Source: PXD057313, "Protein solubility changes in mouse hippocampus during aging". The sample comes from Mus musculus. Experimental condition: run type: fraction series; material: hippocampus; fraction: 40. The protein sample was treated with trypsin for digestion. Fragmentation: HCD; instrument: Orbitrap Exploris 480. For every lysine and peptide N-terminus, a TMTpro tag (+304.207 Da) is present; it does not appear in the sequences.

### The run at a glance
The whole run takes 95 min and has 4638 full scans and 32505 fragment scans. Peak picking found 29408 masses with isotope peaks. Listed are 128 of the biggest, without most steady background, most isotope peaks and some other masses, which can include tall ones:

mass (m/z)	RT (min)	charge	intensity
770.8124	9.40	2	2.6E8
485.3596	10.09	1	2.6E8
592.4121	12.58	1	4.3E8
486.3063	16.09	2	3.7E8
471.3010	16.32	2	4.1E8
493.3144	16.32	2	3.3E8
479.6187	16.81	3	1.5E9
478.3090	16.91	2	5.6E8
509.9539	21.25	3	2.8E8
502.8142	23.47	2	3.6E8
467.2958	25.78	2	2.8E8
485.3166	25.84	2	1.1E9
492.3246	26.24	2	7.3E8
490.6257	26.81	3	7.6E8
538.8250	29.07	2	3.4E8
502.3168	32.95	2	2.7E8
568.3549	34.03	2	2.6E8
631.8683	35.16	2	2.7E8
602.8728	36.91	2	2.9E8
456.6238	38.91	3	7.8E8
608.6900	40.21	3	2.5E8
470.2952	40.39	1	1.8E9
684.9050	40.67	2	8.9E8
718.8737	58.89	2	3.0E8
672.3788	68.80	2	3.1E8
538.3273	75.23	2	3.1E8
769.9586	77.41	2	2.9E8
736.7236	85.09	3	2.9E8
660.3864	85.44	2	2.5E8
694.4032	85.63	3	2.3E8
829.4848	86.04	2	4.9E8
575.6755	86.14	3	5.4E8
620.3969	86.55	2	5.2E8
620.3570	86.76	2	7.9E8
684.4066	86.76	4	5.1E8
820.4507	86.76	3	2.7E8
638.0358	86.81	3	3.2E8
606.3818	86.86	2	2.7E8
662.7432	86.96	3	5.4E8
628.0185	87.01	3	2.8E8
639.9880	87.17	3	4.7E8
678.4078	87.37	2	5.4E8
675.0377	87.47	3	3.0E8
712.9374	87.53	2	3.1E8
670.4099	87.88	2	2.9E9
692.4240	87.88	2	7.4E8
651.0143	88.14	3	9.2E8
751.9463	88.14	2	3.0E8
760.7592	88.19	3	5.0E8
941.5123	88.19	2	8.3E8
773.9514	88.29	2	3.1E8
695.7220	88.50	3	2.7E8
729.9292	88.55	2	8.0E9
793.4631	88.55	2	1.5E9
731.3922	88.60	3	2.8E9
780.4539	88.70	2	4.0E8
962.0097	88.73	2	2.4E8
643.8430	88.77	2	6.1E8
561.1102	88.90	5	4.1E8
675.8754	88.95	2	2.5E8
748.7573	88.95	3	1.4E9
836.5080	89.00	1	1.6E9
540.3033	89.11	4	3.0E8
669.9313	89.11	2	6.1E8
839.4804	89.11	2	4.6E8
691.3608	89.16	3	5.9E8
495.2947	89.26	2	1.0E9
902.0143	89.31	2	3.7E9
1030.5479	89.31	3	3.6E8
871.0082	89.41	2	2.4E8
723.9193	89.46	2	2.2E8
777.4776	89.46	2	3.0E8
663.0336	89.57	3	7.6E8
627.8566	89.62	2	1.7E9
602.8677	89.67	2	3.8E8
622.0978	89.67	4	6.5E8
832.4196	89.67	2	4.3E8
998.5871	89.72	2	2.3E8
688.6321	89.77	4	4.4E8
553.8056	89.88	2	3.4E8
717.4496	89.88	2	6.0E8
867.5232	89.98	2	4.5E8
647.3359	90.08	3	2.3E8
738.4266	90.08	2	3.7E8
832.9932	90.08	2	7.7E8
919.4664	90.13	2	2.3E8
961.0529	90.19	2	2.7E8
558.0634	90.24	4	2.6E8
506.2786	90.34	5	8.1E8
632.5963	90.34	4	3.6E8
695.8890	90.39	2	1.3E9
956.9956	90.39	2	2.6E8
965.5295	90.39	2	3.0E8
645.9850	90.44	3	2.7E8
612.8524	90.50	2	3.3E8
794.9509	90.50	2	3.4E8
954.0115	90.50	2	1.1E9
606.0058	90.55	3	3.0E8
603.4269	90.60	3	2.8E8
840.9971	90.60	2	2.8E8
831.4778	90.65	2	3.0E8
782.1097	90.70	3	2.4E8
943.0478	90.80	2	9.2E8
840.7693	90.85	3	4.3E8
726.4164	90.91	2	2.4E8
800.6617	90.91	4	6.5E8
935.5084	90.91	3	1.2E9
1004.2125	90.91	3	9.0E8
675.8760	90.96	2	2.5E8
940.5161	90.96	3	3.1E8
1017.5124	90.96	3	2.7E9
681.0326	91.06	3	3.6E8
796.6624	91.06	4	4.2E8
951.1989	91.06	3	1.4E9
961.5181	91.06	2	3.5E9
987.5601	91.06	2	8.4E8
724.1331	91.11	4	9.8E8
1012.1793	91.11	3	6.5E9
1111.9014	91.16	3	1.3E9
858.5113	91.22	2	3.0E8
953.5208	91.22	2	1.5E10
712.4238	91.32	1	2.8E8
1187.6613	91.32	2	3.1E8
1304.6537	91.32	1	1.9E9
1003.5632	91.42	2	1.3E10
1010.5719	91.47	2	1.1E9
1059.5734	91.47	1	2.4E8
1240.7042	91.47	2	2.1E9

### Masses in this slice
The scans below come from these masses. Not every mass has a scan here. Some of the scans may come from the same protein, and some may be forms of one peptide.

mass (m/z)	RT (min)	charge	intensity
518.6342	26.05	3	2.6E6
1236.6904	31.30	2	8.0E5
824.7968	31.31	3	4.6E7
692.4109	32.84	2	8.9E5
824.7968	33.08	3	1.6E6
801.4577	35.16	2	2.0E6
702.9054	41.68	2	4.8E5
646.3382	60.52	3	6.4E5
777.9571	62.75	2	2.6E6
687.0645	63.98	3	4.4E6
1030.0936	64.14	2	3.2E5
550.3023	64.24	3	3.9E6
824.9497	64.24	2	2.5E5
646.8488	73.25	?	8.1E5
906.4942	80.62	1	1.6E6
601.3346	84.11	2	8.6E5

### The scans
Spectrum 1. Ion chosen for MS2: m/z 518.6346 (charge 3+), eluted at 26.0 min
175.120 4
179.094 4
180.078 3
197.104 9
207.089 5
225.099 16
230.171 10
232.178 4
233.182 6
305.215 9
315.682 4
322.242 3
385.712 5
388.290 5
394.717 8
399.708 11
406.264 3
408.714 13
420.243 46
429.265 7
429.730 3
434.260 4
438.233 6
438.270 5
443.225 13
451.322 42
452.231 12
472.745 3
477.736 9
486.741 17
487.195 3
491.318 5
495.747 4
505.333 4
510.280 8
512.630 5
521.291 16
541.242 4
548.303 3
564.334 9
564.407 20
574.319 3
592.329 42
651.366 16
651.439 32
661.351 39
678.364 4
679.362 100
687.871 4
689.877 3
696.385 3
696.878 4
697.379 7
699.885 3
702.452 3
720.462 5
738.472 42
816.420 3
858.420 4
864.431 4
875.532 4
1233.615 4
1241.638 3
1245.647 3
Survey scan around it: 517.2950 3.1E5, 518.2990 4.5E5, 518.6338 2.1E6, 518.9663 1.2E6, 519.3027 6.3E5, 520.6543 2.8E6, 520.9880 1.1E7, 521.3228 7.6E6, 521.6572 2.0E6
ID: DTASHSSLK, probability 99%
Protein: ARF GTPase-activating protein GIT2 (Git2, Q9JLQ2)
Ion assignments: 451.32 -> y(1) +K, 564.41 -> y(2) +L, 651.44 -> y(3) +S, 738.47 -> y(4) +S, 875.53 -> y(5) +H, 438.27 -> y(5)^2+, 420.24 -> b(1) +D, 521.29 -> b(2) +T, 592.33 -> b(3) +A, 679.36 -> b(4) +S, 816.42 -> b(5) +H, 408.71 -> b(5)^2+, 452.23 -> b(6)^2+ +S, 495.75 -> b(7)^2+ +S, 720.46 -> y(4)-H2O, 429.27 -> y(5)-H2O^2+, 574.32 -> b(3)-H2O, 661.35 -> b(4)-H2O, 399.71 -> b(5)-H2O^2+, 443.23 -> b(6)-H2O^2+, 486.74 -> b(7)-H2O^2+, 564.33 -> a(3), 651.37 -> a(4), 512.63 -> prec-H2O^3+, 197.10 -> int. SH-CO, 207.09 -> int. SH-H2O, 225.10 -> int. SH, 305.22 -> cleaved tag

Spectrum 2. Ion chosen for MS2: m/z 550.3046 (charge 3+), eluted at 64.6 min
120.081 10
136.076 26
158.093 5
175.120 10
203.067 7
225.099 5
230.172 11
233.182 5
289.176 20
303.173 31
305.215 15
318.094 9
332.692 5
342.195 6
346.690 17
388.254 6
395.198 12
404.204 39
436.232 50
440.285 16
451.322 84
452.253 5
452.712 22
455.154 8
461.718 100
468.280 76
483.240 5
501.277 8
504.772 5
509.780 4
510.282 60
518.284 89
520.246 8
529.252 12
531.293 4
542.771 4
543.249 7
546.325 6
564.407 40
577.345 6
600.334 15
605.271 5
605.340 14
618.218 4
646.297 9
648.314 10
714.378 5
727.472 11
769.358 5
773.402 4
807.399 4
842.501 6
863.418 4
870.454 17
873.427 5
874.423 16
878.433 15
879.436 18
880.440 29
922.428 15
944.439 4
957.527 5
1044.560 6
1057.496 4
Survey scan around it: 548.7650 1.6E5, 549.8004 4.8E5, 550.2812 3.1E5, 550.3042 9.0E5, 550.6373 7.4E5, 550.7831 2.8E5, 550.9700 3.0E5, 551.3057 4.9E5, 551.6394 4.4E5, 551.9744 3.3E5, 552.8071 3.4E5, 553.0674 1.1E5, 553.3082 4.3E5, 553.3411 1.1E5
ID: YHSDDYIK, probability 99%
Protein: Histone deacetylase 1 (Hdac1, O09106)
Ion assignments: 451.32 -> y(1) +K, 564.41 -> y(2) +I, 727.47 -> y(3) +Y, 842.50 -> y(4) +D, 957.53 -> y(5) +D, 1044.56 -> y(6) +S, 468.28 -> b(1) +Y, 605.34 -> b(2) +H, 303.17 -> b(2)^2+, 346.69 -> b(3)^2+ +S, 807.40 -> b(4) +D, 404.20 -> b(4)^2+, 922.43 -> b(5) +D, 461.72 -> b(5)^2+, 543.25 -> b(6)^2+ +Y, 395.20 -> b(4)-H2O^2+, 452.71 -> b(5)-H2O^2+, 440.29 -> a(1), 577.35 -> a(2), 203.07 -> int. SD, 225.10 -> int. HS, 318.09 -> int. SDD, 455.15 -> int. HSDD, 136.08 -> Imm-Y, 305.22 -> cleaved tag

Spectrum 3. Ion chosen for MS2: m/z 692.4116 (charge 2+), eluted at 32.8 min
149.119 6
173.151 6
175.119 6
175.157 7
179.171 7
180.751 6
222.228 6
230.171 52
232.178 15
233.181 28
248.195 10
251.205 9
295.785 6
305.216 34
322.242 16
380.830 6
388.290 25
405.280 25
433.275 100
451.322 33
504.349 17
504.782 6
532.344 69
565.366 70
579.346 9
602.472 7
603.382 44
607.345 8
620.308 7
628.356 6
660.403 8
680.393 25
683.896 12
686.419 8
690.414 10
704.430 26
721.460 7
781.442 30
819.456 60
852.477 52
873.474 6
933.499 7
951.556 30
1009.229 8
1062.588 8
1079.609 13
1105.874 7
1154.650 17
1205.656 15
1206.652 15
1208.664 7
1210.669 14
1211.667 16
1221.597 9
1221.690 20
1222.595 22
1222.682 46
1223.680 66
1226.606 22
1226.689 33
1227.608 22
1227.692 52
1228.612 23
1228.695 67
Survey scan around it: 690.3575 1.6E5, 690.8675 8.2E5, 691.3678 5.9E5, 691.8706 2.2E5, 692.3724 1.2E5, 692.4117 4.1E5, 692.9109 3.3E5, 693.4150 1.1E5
ID: QVATDNK, probability 99%
Protein: Rho guanine nucleotide exchange factor 12 (Arhgef12, Q8R4H2)
Ion assignments: 451.32 -> y(1) +K, 565.37 -> y(2) +N, 680.39 -> y(3) +D, 781.44 -> y(4) +T, 852.48 -> y(5) +A, 951.56 -> y(6) +V, 433.28 -> b(1) +Q, 532.34 -> b(2) +V, 603.38 -> b(3) +A, 704.43 -> b(4) +T, 819.46 -> b(5) +D, 933.50 -> b(6) +N, 686.42 -> b(4)-H2O, 405.28 -> a(1), 504.35 -> a(2), 683.90 -> prec-NH3^2+, 305.22 -> cleaved tag

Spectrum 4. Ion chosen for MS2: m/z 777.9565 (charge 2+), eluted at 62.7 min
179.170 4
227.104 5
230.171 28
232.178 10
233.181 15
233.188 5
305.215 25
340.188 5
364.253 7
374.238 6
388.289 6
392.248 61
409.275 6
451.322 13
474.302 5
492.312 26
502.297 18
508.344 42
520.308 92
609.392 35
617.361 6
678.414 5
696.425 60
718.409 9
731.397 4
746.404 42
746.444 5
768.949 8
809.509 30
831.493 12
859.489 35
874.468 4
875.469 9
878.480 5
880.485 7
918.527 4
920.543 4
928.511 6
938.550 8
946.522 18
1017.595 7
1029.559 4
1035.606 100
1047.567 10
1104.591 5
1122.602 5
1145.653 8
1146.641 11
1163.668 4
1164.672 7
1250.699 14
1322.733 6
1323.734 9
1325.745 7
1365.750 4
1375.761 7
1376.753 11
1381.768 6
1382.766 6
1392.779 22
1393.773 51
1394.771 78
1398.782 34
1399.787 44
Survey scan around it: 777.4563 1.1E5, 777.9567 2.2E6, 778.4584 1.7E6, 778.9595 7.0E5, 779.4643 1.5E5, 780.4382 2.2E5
ID: SQPELSTGK, probability 99%
Protein: PEX5-related protein (Pex5l, Q8C437)
Ion assignments: 451.32 -> y(1) +K, 508.34 -> y(2) +G, 609.39 -> y(3) +T, 696.43 -> y(4) +S, 809.51 -> y(5) +L, 938.55 -> y(6) +E, 1035.61 -> y(7) +P, 1163.67 -> y(8) +Q, 392.25 -> b(1) +S, 520.31 -> b(2) +Q, 617.36 -> b(3) +P, 746.40 -> b(4) +E, 859.49 -> b(5) +L, 946.52 -> b(6) +S, 1047.57 -> b(7) +T, 1104.59 -> b(8) +G, 678.41 -> y(4)-H2O, 920.54 -> y(6)-H2O, 1017.60 -> y(7)-H2O, 1145.65 -> y(8)-H2O, 1146.64 -> y(8)-NH3, 502.30 -> b(2)-H2O, 928.51 -> b(6)-H2O, 1029.56 -> b(7)-H2O, 364.25 -> a(1), 492.31 -> a(2), 718.41 -> a(4), 831.49 -> a(5), 918.53 -> a(6), 768.95 -> prec-H2O^2+, 227.10 -> int. PE, 340.19 -> int. PEL, 305.22 -> cleaved tag

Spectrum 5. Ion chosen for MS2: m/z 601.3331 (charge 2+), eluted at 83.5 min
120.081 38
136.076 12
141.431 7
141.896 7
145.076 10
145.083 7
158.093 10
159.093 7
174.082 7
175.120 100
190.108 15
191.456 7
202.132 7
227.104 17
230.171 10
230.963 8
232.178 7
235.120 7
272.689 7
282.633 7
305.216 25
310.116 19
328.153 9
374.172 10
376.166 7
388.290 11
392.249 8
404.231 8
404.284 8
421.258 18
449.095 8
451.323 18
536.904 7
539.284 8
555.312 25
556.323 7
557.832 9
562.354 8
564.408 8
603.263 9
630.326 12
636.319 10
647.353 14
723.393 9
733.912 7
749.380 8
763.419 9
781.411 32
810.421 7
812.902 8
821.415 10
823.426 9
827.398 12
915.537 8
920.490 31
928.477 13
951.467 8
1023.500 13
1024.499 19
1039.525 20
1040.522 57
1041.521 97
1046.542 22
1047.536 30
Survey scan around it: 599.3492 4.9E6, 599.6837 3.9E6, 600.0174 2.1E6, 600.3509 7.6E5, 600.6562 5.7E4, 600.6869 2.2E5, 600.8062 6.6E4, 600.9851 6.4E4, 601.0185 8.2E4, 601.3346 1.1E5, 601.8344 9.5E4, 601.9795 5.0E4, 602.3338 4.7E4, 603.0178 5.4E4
ID: SYPEFVR, probability 90%
Protein: Ribosomal oxygenase 1 (Riox1, Q9JJF3)
Ion assignments: 175.12 -> y(1) +R, 421.26 -> y(3) +FV, 647.35 -> y(5) +PE, 810.42 -> y(6) +Y, 392.25 -> b(1) +S, 555.31 -> b(2) +Y, 781.41 -> b(4) +PE, 928.48 -> b(5) +F, 158.09 -> y(1)-NH3, 404.23 -> y(3)-NH3, 630.33 -> y(5)-NH3, 374.17 -> int. PEF, 120.08 -> Imm-F, 136.08 -> Imm-Y, 305.22 -> cleaved tag

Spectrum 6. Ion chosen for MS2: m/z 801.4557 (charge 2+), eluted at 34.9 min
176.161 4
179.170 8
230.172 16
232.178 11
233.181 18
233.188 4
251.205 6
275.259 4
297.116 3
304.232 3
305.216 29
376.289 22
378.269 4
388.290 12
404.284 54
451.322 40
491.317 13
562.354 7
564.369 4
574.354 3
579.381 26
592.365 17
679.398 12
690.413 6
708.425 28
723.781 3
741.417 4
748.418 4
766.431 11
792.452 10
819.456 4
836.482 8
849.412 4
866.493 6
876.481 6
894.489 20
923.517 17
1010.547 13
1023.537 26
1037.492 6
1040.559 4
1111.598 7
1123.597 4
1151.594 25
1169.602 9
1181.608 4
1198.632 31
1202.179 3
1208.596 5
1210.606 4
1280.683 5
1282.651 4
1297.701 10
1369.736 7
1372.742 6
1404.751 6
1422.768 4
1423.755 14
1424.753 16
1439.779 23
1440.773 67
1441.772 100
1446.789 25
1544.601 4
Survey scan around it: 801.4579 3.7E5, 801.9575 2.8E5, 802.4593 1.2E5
ID: VSTSSQEQK, probability 99%
Protein: Zinc finger CCCH domain-containing protein 14 (Zc3h14, Q8BJ05)
Ion assignments: 451.32 -> y(1) +K, 579.38 -> y(2) +Q, 708.43 -> y(3) +E, 836.48 -> y(4) +Q, 923.52 -> y(5) +S, 1010.55 -> y(6) +S, 1111.60 -> y(7) +T, 1198.63 -> y(8) +S, 404.28 -> b(1) +V, 491.32 -> b(2) +S, 592.37 -> b(3) +T, 679.40 -> b(4) +S, 766.43 -> b(5) +S, 894.49 -> b(6) +Q, 1023.54 -> b(7) +E, 1151.59 -> b(8) +Q, 562.35 -> y(2)-NH3, 690.41 -> y(3)-H2O, 819.46 -> y(4)-NH3, 1181.61 -> y(8)-NH3, 574.35 -> b(3)-H2O, 748.42 -> b(5)-H2O, 876.48 -> b(6)-H2O, 376.29 -> a(1), 564.37 -> a(3), 866.49 -> a(6), 1123.60 -> a(8), 792.45 -> prec-H2O^2+, 305.22 -> cleaved tag

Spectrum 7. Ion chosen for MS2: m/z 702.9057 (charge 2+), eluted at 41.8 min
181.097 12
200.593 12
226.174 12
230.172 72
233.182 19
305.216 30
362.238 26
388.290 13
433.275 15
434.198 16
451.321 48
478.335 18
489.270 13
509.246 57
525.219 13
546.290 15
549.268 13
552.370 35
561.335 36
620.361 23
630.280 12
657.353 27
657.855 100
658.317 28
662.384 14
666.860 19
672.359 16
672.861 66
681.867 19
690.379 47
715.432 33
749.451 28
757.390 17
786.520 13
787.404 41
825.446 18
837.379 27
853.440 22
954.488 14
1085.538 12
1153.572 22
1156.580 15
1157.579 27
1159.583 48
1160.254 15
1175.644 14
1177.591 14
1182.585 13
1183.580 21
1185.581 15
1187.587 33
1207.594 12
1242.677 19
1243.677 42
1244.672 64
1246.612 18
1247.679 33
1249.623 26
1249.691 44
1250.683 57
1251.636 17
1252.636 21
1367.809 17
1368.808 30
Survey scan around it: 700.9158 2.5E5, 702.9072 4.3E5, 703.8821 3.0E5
ID: GAQEYTK, probability 98%
Protein: Phosphatidylinositol 4,5-bisphosphate 3-kinase catalytic subunit alpha isoform (Pik3ca, P42337)
Ion assignments: 451.32 -> y(1) +K, 552.37 -> y(2) +T, 715.43 -> y(3) +Y, 362.24 -> b(1) +G, 433.28 -> b(2) +A, 561.34 -> b(3) +Q, 690.38 -> b(4) +E, 853.44 -> b(5) +Y, 954.49 -> b(6) +T, 672.36 -> b(4)-H2O, 662.38 -> a(4), 825.45 -> a(5), 305.22 -> cleaved tag

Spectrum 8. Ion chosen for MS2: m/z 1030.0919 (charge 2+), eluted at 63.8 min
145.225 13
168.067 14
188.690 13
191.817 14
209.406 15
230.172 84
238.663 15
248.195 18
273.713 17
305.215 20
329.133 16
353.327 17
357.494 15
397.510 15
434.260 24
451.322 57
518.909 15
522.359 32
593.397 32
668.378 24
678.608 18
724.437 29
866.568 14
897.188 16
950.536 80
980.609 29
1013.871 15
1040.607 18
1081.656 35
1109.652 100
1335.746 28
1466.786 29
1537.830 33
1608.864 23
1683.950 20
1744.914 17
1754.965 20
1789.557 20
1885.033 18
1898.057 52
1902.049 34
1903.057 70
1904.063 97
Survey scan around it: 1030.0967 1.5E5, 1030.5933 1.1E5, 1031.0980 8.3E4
ID: EKNEPEMAAK, probability 99%
Protein: Alpha-2-macroglobulin receptor-associated protein (Lrpap1, P55302)
Ion assignments: 451.32 -> y(1) +K, 522.36 -> y(2) +A, 593.40 -> y(3) +A, 724.44 -> y(4) +M, 950.54 -> y(6) +PE, 434.26 -> b(1) +E, 866.57 -> b(2) +K, 980.61 -> b(3) +N, 1109.65 -> b(4) +E, 1335.75 -> b(6) +PE, 668.38 -> b(6)^2+, 1466.79 -> b(7) +M, 1537.83 -> b(8) +A, 1608.86 -> b(9) +A, 1081.66 -> a(4), 305.22 -> cleaved tag

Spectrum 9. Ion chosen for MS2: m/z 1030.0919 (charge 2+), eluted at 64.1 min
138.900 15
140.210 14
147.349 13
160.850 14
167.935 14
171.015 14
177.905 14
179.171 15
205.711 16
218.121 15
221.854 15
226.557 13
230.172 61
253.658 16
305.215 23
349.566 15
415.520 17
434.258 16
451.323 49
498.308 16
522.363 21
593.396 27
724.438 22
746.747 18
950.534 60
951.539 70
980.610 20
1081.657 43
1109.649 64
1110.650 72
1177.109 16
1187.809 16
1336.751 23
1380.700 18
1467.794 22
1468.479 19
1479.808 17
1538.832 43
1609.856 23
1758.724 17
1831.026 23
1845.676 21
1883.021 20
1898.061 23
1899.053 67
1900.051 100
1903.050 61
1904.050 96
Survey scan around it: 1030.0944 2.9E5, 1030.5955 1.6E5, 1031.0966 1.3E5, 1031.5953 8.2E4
Same precursor as scan 8 and at about the same time. The peaks in common include scan 8's b(1), b(3), b(4), y(1), y(2), y(3), y(4) and y(6).
ID: EKNEPEMAAK, probability 99%
Protein: Alpha-2-macroglobulin receptor-associated protein (Lrpap1, P55302)
Ion assignments: 451.32 -> y(1) +K, 522.36 -> y(2) +A, 593.40 -> y(3) +A, 724.44 -> y(4) +M, 950.53 -> y(6) +PE, 434.26 -> b(1) +E, 980.61 -> b(3) +KN, 1109.65 -> b(4) +E, 1081.66 -> a(4), 305.22 -> cleaved tag, 951.54 -> y(6) iso1, 1110.65 -> b(4) iso1

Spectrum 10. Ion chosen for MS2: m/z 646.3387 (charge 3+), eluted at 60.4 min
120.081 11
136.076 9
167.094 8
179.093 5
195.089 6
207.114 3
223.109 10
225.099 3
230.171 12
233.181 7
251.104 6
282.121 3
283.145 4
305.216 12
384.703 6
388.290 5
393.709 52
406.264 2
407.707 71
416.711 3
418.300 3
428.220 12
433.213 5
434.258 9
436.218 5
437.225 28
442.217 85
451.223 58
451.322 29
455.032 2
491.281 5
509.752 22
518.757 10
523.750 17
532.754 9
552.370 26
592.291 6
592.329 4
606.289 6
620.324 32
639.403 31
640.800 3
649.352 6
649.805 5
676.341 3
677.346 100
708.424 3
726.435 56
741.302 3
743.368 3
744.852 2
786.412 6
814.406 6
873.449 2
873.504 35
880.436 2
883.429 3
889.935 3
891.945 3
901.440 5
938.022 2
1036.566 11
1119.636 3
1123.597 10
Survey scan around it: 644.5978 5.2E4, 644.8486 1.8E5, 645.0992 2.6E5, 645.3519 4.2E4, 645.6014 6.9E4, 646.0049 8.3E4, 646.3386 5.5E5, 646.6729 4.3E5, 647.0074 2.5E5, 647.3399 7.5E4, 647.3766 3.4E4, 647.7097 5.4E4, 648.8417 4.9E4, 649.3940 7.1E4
ID: EGEGHSYFSSTK, probability 99%
Protein: Phosphodiesterase (Pde4b, B1AWC9)
Ion assignments: 451.32 -> y(1) +K, 552.37 -> y(2) +T, 639.40 -> y(3) +S, 726.44 -> y(4) +S, 873.50 -> y(5) +F, 1036.57 -> y(6) +Y, 1123.60 -> y(7) +S, 434.26 -> b(1) +E, 491.28 -> b(2) +G, 620.32 -> b(3) +E, 677.35 -> b(4) +G, 814.41 -> b(5) +H, 407.71 -> b(5)^2+, 901.44 -> b(6) +S, 451.22 -> b(6)^2+, 532.75 -> b(7)^2+ +Y, 606.29 -> b(8)^2+ +F, 649.81 -> b(9)^2+ +S, 708.42 -> y(4)-H2O, 743.37 -> y(11)-H2O^2+, 883.43 -> b(6)-H2O, 442.22 -> b(6)-H2O^2+, 523.75 -> b(7)-H2O^2+, 640.80 -> b(9)-H2O^2+, 406.26 -> a(1), 592.33 -> a(3), 649.35 -> a(4), 786.41 -> a(5), 167.09 -> int. GH-CO, 195.09 -> int. GH, 223.11 -> int. SY-CO, 225.10 -> int. HS, 251.10 -> int. SY, 282.12 -> int. GHS, 120.08 -> Imm-F, 136.08 -> Imm-Y, 305.22 -> cleaved tag

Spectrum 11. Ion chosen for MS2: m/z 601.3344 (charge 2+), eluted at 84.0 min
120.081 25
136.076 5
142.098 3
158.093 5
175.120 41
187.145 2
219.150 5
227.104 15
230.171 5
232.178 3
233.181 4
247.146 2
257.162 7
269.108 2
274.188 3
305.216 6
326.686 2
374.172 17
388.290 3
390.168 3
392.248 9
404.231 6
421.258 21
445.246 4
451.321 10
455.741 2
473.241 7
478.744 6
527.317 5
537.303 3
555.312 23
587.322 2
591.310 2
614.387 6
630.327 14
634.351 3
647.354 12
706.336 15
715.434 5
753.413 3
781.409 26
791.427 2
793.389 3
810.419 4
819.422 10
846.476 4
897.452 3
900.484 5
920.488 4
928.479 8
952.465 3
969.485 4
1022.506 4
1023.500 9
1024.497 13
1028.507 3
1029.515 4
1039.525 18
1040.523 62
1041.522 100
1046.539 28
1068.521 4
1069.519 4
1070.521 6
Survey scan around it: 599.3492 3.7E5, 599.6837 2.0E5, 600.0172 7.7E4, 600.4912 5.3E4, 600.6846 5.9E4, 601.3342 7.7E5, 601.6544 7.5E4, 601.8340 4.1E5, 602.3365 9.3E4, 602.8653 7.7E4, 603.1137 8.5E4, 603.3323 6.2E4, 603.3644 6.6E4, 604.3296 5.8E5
The same precursor as scan 5. Recurring here: scan 5's b(1), b(2), b(4), b(5), y(1), y(3), y(5) and y(6).
ID: SYPEFVR, probability 95%
Protein: Ribosomal oxygenase 1 (Riox1, Q9JJF3)
Ion assignments: 175.12 -> y(1) +R, 274.19 -> y(2) +V, 421.26 -> y(3) +F, 647.35 -> y(5) +PE, 810.42 -> y(6) +Y, 392.25 -> b(1) +S, 555.31 -> b(2) +Y, 781.41 -> b(4) +PE, 928.48 -> b(5) +F, 158.09 -> y(1)-NH3, 257.16 -> y(2)-NH3, 404.23 -> y(3)-NH3, 630.33 -> y(5)-NH3, 793.39 -> y(6)-NH3, 537.30 -> b(2)-H2O, 634.35 -> b(3)-H2O, 527.32 -> a(2), 753.41 -> a(4), 900.48 -> a(5), 374.17 -> int. PEF, 390.17 -> int. YPE, 473.24 -> int. PEFV, 120.08 -> Imm-F, 136.08 -> Imm-Y, 305.22 -> cleaved tag

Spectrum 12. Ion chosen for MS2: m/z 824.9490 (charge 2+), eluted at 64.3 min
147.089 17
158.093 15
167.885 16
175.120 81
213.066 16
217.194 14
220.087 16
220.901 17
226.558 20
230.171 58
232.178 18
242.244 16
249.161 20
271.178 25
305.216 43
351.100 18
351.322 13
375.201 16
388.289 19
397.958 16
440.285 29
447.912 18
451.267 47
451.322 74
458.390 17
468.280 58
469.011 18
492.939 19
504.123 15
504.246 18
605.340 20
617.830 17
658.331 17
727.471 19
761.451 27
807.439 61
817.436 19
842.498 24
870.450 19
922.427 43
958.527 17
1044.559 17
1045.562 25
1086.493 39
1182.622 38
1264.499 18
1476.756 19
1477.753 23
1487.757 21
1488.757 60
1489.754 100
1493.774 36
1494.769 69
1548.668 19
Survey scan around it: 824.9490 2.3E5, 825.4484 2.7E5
Same neutral mass as scan 2, at another charge and at about the same time. The peaks in common include that scan's b(1), b(2), b(5), y(1), y(3), y(4) and y(6).
ID: YHSDDYIK, probability 95%
Protein: Histone deacetylase 1 (Hdac1, O09106)
Ion assignments: 451.32 -> y(1) +K, 727.47 -> y(3) +YI, 842.50 -> y(4) +D, 1044.56 -> y(6) +SD, 468.28 -> b(1) +Y, 605.34 -> b(2) +H, 922.43 -> b(5) +SDD, 440.29 -> a(1), 305.22 -> cleaved tag

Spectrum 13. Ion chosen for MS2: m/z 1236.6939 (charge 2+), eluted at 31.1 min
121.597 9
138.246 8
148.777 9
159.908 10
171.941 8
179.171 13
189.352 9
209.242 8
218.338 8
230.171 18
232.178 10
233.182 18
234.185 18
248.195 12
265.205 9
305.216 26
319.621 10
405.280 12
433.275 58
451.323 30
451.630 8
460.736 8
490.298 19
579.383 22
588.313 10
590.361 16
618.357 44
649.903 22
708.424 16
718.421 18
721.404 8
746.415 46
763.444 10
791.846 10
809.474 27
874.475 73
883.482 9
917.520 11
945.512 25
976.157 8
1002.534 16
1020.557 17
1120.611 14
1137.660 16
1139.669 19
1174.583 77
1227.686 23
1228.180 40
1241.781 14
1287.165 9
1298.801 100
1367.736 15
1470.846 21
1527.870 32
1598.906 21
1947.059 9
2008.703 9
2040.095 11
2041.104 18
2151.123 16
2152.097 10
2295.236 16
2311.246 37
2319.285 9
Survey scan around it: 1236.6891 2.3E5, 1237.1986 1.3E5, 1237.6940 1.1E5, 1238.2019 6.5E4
ID: QGQQQAGGDGKTEQK, probability 99%
Protein: Heterogeneous nuclear ribonucleoprotein U (Hnrnpu, Q8VEK3)
Ion assignments: 451.32 -> y(1) +K, 579.38 -> y(2) +Q, 708.42 -> y(3) +E, 809.47 -> y(4) +T, 1241.78 -> y(5) +K, 1298.80 -> y(6) +G, 1470.85 -> y(8) +GD, 1527.87 -> y(9) +G, 1598.91 -> y(10) +A, 2040.10 -> y(14), 1020.56 -> y(14)^2+, 433.28 -> b(1) +Q, 490.30 -> b(2) +G, 618.36 -> b(3) +Q, 746.42 -> b(4) +Q, 874.48 -> b(5) +Q, 945.51 -> b(6) +A, 1002.53 -> b(7) +G, 1174.58 -> b(9) +GD, 405.28 -> a(1), 590.36 -> a(3), 718.42 -> a(4), 917.52 -> a(6), 1227.69 -> prec-H2O^2+, 1228.18 -> prec-NH3^2+, 305.22 -> cleaved tag, 2041.10 -> y(14) iso1

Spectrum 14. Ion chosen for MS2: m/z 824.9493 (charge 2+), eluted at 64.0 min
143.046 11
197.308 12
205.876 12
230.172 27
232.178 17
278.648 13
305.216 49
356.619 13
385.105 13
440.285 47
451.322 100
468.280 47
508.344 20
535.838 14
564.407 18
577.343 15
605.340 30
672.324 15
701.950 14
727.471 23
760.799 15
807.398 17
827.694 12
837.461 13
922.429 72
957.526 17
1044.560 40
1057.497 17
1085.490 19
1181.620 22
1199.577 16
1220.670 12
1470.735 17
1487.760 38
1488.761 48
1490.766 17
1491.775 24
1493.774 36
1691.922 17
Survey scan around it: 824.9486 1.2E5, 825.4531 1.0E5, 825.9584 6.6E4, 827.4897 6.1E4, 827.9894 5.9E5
The same precursor as scan 12 and at about the same time. Recurring here: scan 12's b(1), b(2), b(5), y(1), y(3) and y(6).
ID: YHSDDYIK, probability 99%
Protein: Histone deacetylase 1 (Hdac1, O09106)
Ion assignments: 451.32 -> y(1) +K, 564.41 -> y(2) +I, 727.47 -> y(3) +Y, 957.53 -> y(5) +DD, 1044.56 -> y(6) +S, 1181.62 -> y(7) +H, 468.28 -> b(1) +Y, 605.34 -> b(2) +H, 807.40 -> b(4) +SD, 922.43 -> b(5) +D, 1085.49 -> b(6) +Y, 440.29 -> a(1), 577.34 -> a(2), 1057.50 -> a(6), 305.22 -> cleaved tag

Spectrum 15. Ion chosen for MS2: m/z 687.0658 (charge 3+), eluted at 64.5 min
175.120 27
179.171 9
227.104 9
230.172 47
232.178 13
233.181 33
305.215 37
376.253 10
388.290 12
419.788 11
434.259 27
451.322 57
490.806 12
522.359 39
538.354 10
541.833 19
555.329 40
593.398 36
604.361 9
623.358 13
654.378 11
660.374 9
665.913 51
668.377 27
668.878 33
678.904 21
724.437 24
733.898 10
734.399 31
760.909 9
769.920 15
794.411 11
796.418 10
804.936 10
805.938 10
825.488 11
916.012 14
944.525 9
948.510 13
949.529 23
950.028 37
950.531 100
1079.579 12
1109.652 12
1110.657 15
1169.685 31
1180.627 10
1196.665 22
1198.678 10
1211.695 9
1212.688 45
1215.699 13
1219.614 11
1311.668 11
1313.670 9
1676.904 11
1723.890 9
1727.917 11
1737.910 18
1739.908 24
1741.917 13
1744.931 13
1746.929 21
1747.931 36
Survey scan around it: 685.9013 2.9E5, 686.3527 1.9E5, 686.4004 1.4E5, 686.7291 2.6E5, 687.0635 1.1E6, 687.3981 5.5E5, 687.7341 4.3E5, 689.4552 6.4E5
Same neutral mass as scan 8, at another charge. Shared peaks include that scan's b(1), b(4), b(6)^2+, y(1), y(2), y(3), y(4) and y(6).
ID: EKNEPEMAAK, probability 99%
Protein: Alpha-2-macroglobulin receptor-associated protein (Lrpap1, P55302)
Ion assignments: 451.32 -> y(1) +K, 522.36 -> y(2) +A, 593.40 -> y(3) +A, 724.44 -> y(4) +M, 950.53 -> y(6) +PE, 1079.58 -> y(7) +E, 434.26 -> b(1) +E, 490.81 -> b(3)^2+ +KN, 1109.65 -> b(4) +E, 555.33 -> b(4)^2+, 668.38 -> b(6)^2+ +PE, 733.90 -> b(7)^2+ +M, 804.94 -> b(9)^2+ +AA, 760.91 -> b(8)-NH3^2+, 796.42 -> b(9)-NH3^2+, 305.22 -> cleaved tag, 668.88 -> b(6)^2+ iso1, 1110.66 -> b(4) iso1

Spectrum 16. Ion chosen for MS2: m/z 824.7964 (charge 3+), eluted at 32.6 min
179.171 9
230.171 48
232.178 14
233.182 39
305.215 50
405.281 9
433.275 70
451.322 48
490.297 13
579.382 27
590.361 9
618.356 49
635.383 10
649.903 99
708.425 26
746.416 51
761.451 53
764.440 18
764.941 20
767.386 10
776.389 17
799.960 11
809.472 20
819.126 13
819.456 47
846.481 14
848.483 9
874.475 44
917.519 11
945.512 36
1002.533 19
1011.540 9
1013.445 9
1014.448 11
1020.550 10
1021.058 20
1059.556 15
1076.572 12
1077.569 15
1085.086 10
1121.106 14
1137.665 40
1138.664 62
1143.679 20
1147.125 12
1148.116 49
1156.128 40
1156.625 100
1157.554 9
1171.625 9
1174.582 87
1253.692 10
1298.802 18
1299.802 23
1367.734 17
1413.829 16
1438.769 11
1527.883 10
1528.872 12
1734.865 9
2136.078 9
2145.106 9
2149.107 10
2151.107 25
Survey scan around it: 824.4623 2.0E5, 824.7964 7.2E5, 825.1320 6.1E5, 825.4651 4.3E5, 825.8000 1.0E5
The same neutral mass as scan 13, in a different charge state. Shared peaks include that scan's b(9), y(1), y(2), y(3), y(4), y(6), y(9) and y(14)^2+.
ID: QGQQQAGGDGKTEQK, probability 99%
Protein: Heterogeneous nuclear ribonucleoprotein U (Hnrnpu, Q8VEK3)
Ion assignments: 451.32 -> y(1) +K, 579.38 -> y(2) +Q, 708.43 -> y(3) +E, 809.47 -> y(4) +T, 1298.80 -> y(6) +GK, 649.90 -> y(6)^2+, 1413.83 -> y(7) +D, 1527.88 -> y(9) +GG, 764.44 -> y(9)^2+, 799.96 -> y(10)^2+ +A, 1020.55 -> y(14)^2+, 433.28 -> b(1) +Q, 490.30 -> b(2) +G, 618.36 -> b(3) +Q, 746.42 -> b(4) +Q, 874.48 -> b(5) +Q, 945.51 -> b(6) +A, 1002.53 -> b(7) +G, 1059.56 -> b(8) +G, 1174.58 -> b(9) +D, 1011.54 -> b(14)^2+, 1157.55 -> b(9)-NH3, 405.28 -> a(1), 590.36 -> a(3), 846.48 -> a(5), 917.52 -> a(6), 819.13 -> prec-NH3^3+, 305.22 -> cleaved tag, 764.94 -> y(9)^2+ iso1, 1021.06 -> y(14)^2+ iso1, 1299.80 -> y(6) iso1

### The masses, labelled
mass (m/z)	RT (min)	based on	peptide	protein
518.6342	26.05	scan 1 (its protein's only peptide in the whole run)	DTASHSSLK	Git2 (rests on one peptide)
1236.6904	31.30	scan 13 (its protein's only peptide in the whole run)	QGQQQAGGDGKTEQK	Hnrnpu (rests on one peptide)
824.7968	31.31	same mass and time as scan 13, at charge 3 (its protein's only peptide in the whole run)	QGQQQAGGDGKTEQK	Hnrnpu (rests on one peptide)
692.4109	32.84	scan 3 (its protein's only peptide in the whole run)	QVATDNK	Arhgef12 (rests on one peptide)
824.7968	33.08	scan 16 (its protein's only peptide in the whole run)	QGQQQAGGDGKTEQK	Hnrnpu (rests on one peptide)
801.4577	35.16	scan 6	VSTSSQEQK	Zc3h14
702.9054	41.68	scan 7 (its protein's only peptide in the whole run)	GAQEYTK	Pik3ca (rests on one peptide)
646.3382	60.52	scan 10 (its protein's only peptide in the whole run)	EGEGHSYFSSTK	Pde4b (rests on one peptide)
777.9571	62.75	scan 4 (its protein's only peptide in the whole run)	SQPELSTGK	Pex5l (rests on one peptide)
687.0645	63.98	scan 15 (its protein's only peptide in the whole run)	EKNEPEMAAK	Lrpap1 (rests on one peptide)
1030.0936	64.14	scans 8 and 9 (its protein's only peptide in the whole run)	EKNEPEMAAK	Lrpap1 (rests on one peptide)
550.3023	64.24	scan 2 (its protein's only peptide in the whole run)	YHSDDYIK	Hdac1 (rests on one peptide)
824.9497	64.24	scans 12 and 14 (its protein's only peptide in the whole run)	YHSDDYIK	Hdac1 (rests on one peptide)
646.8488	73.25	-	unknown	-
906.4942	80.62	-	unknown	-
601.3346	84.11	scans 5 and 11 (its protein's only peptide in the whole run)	SYPEFVR	Riox1 (rests on one peptide)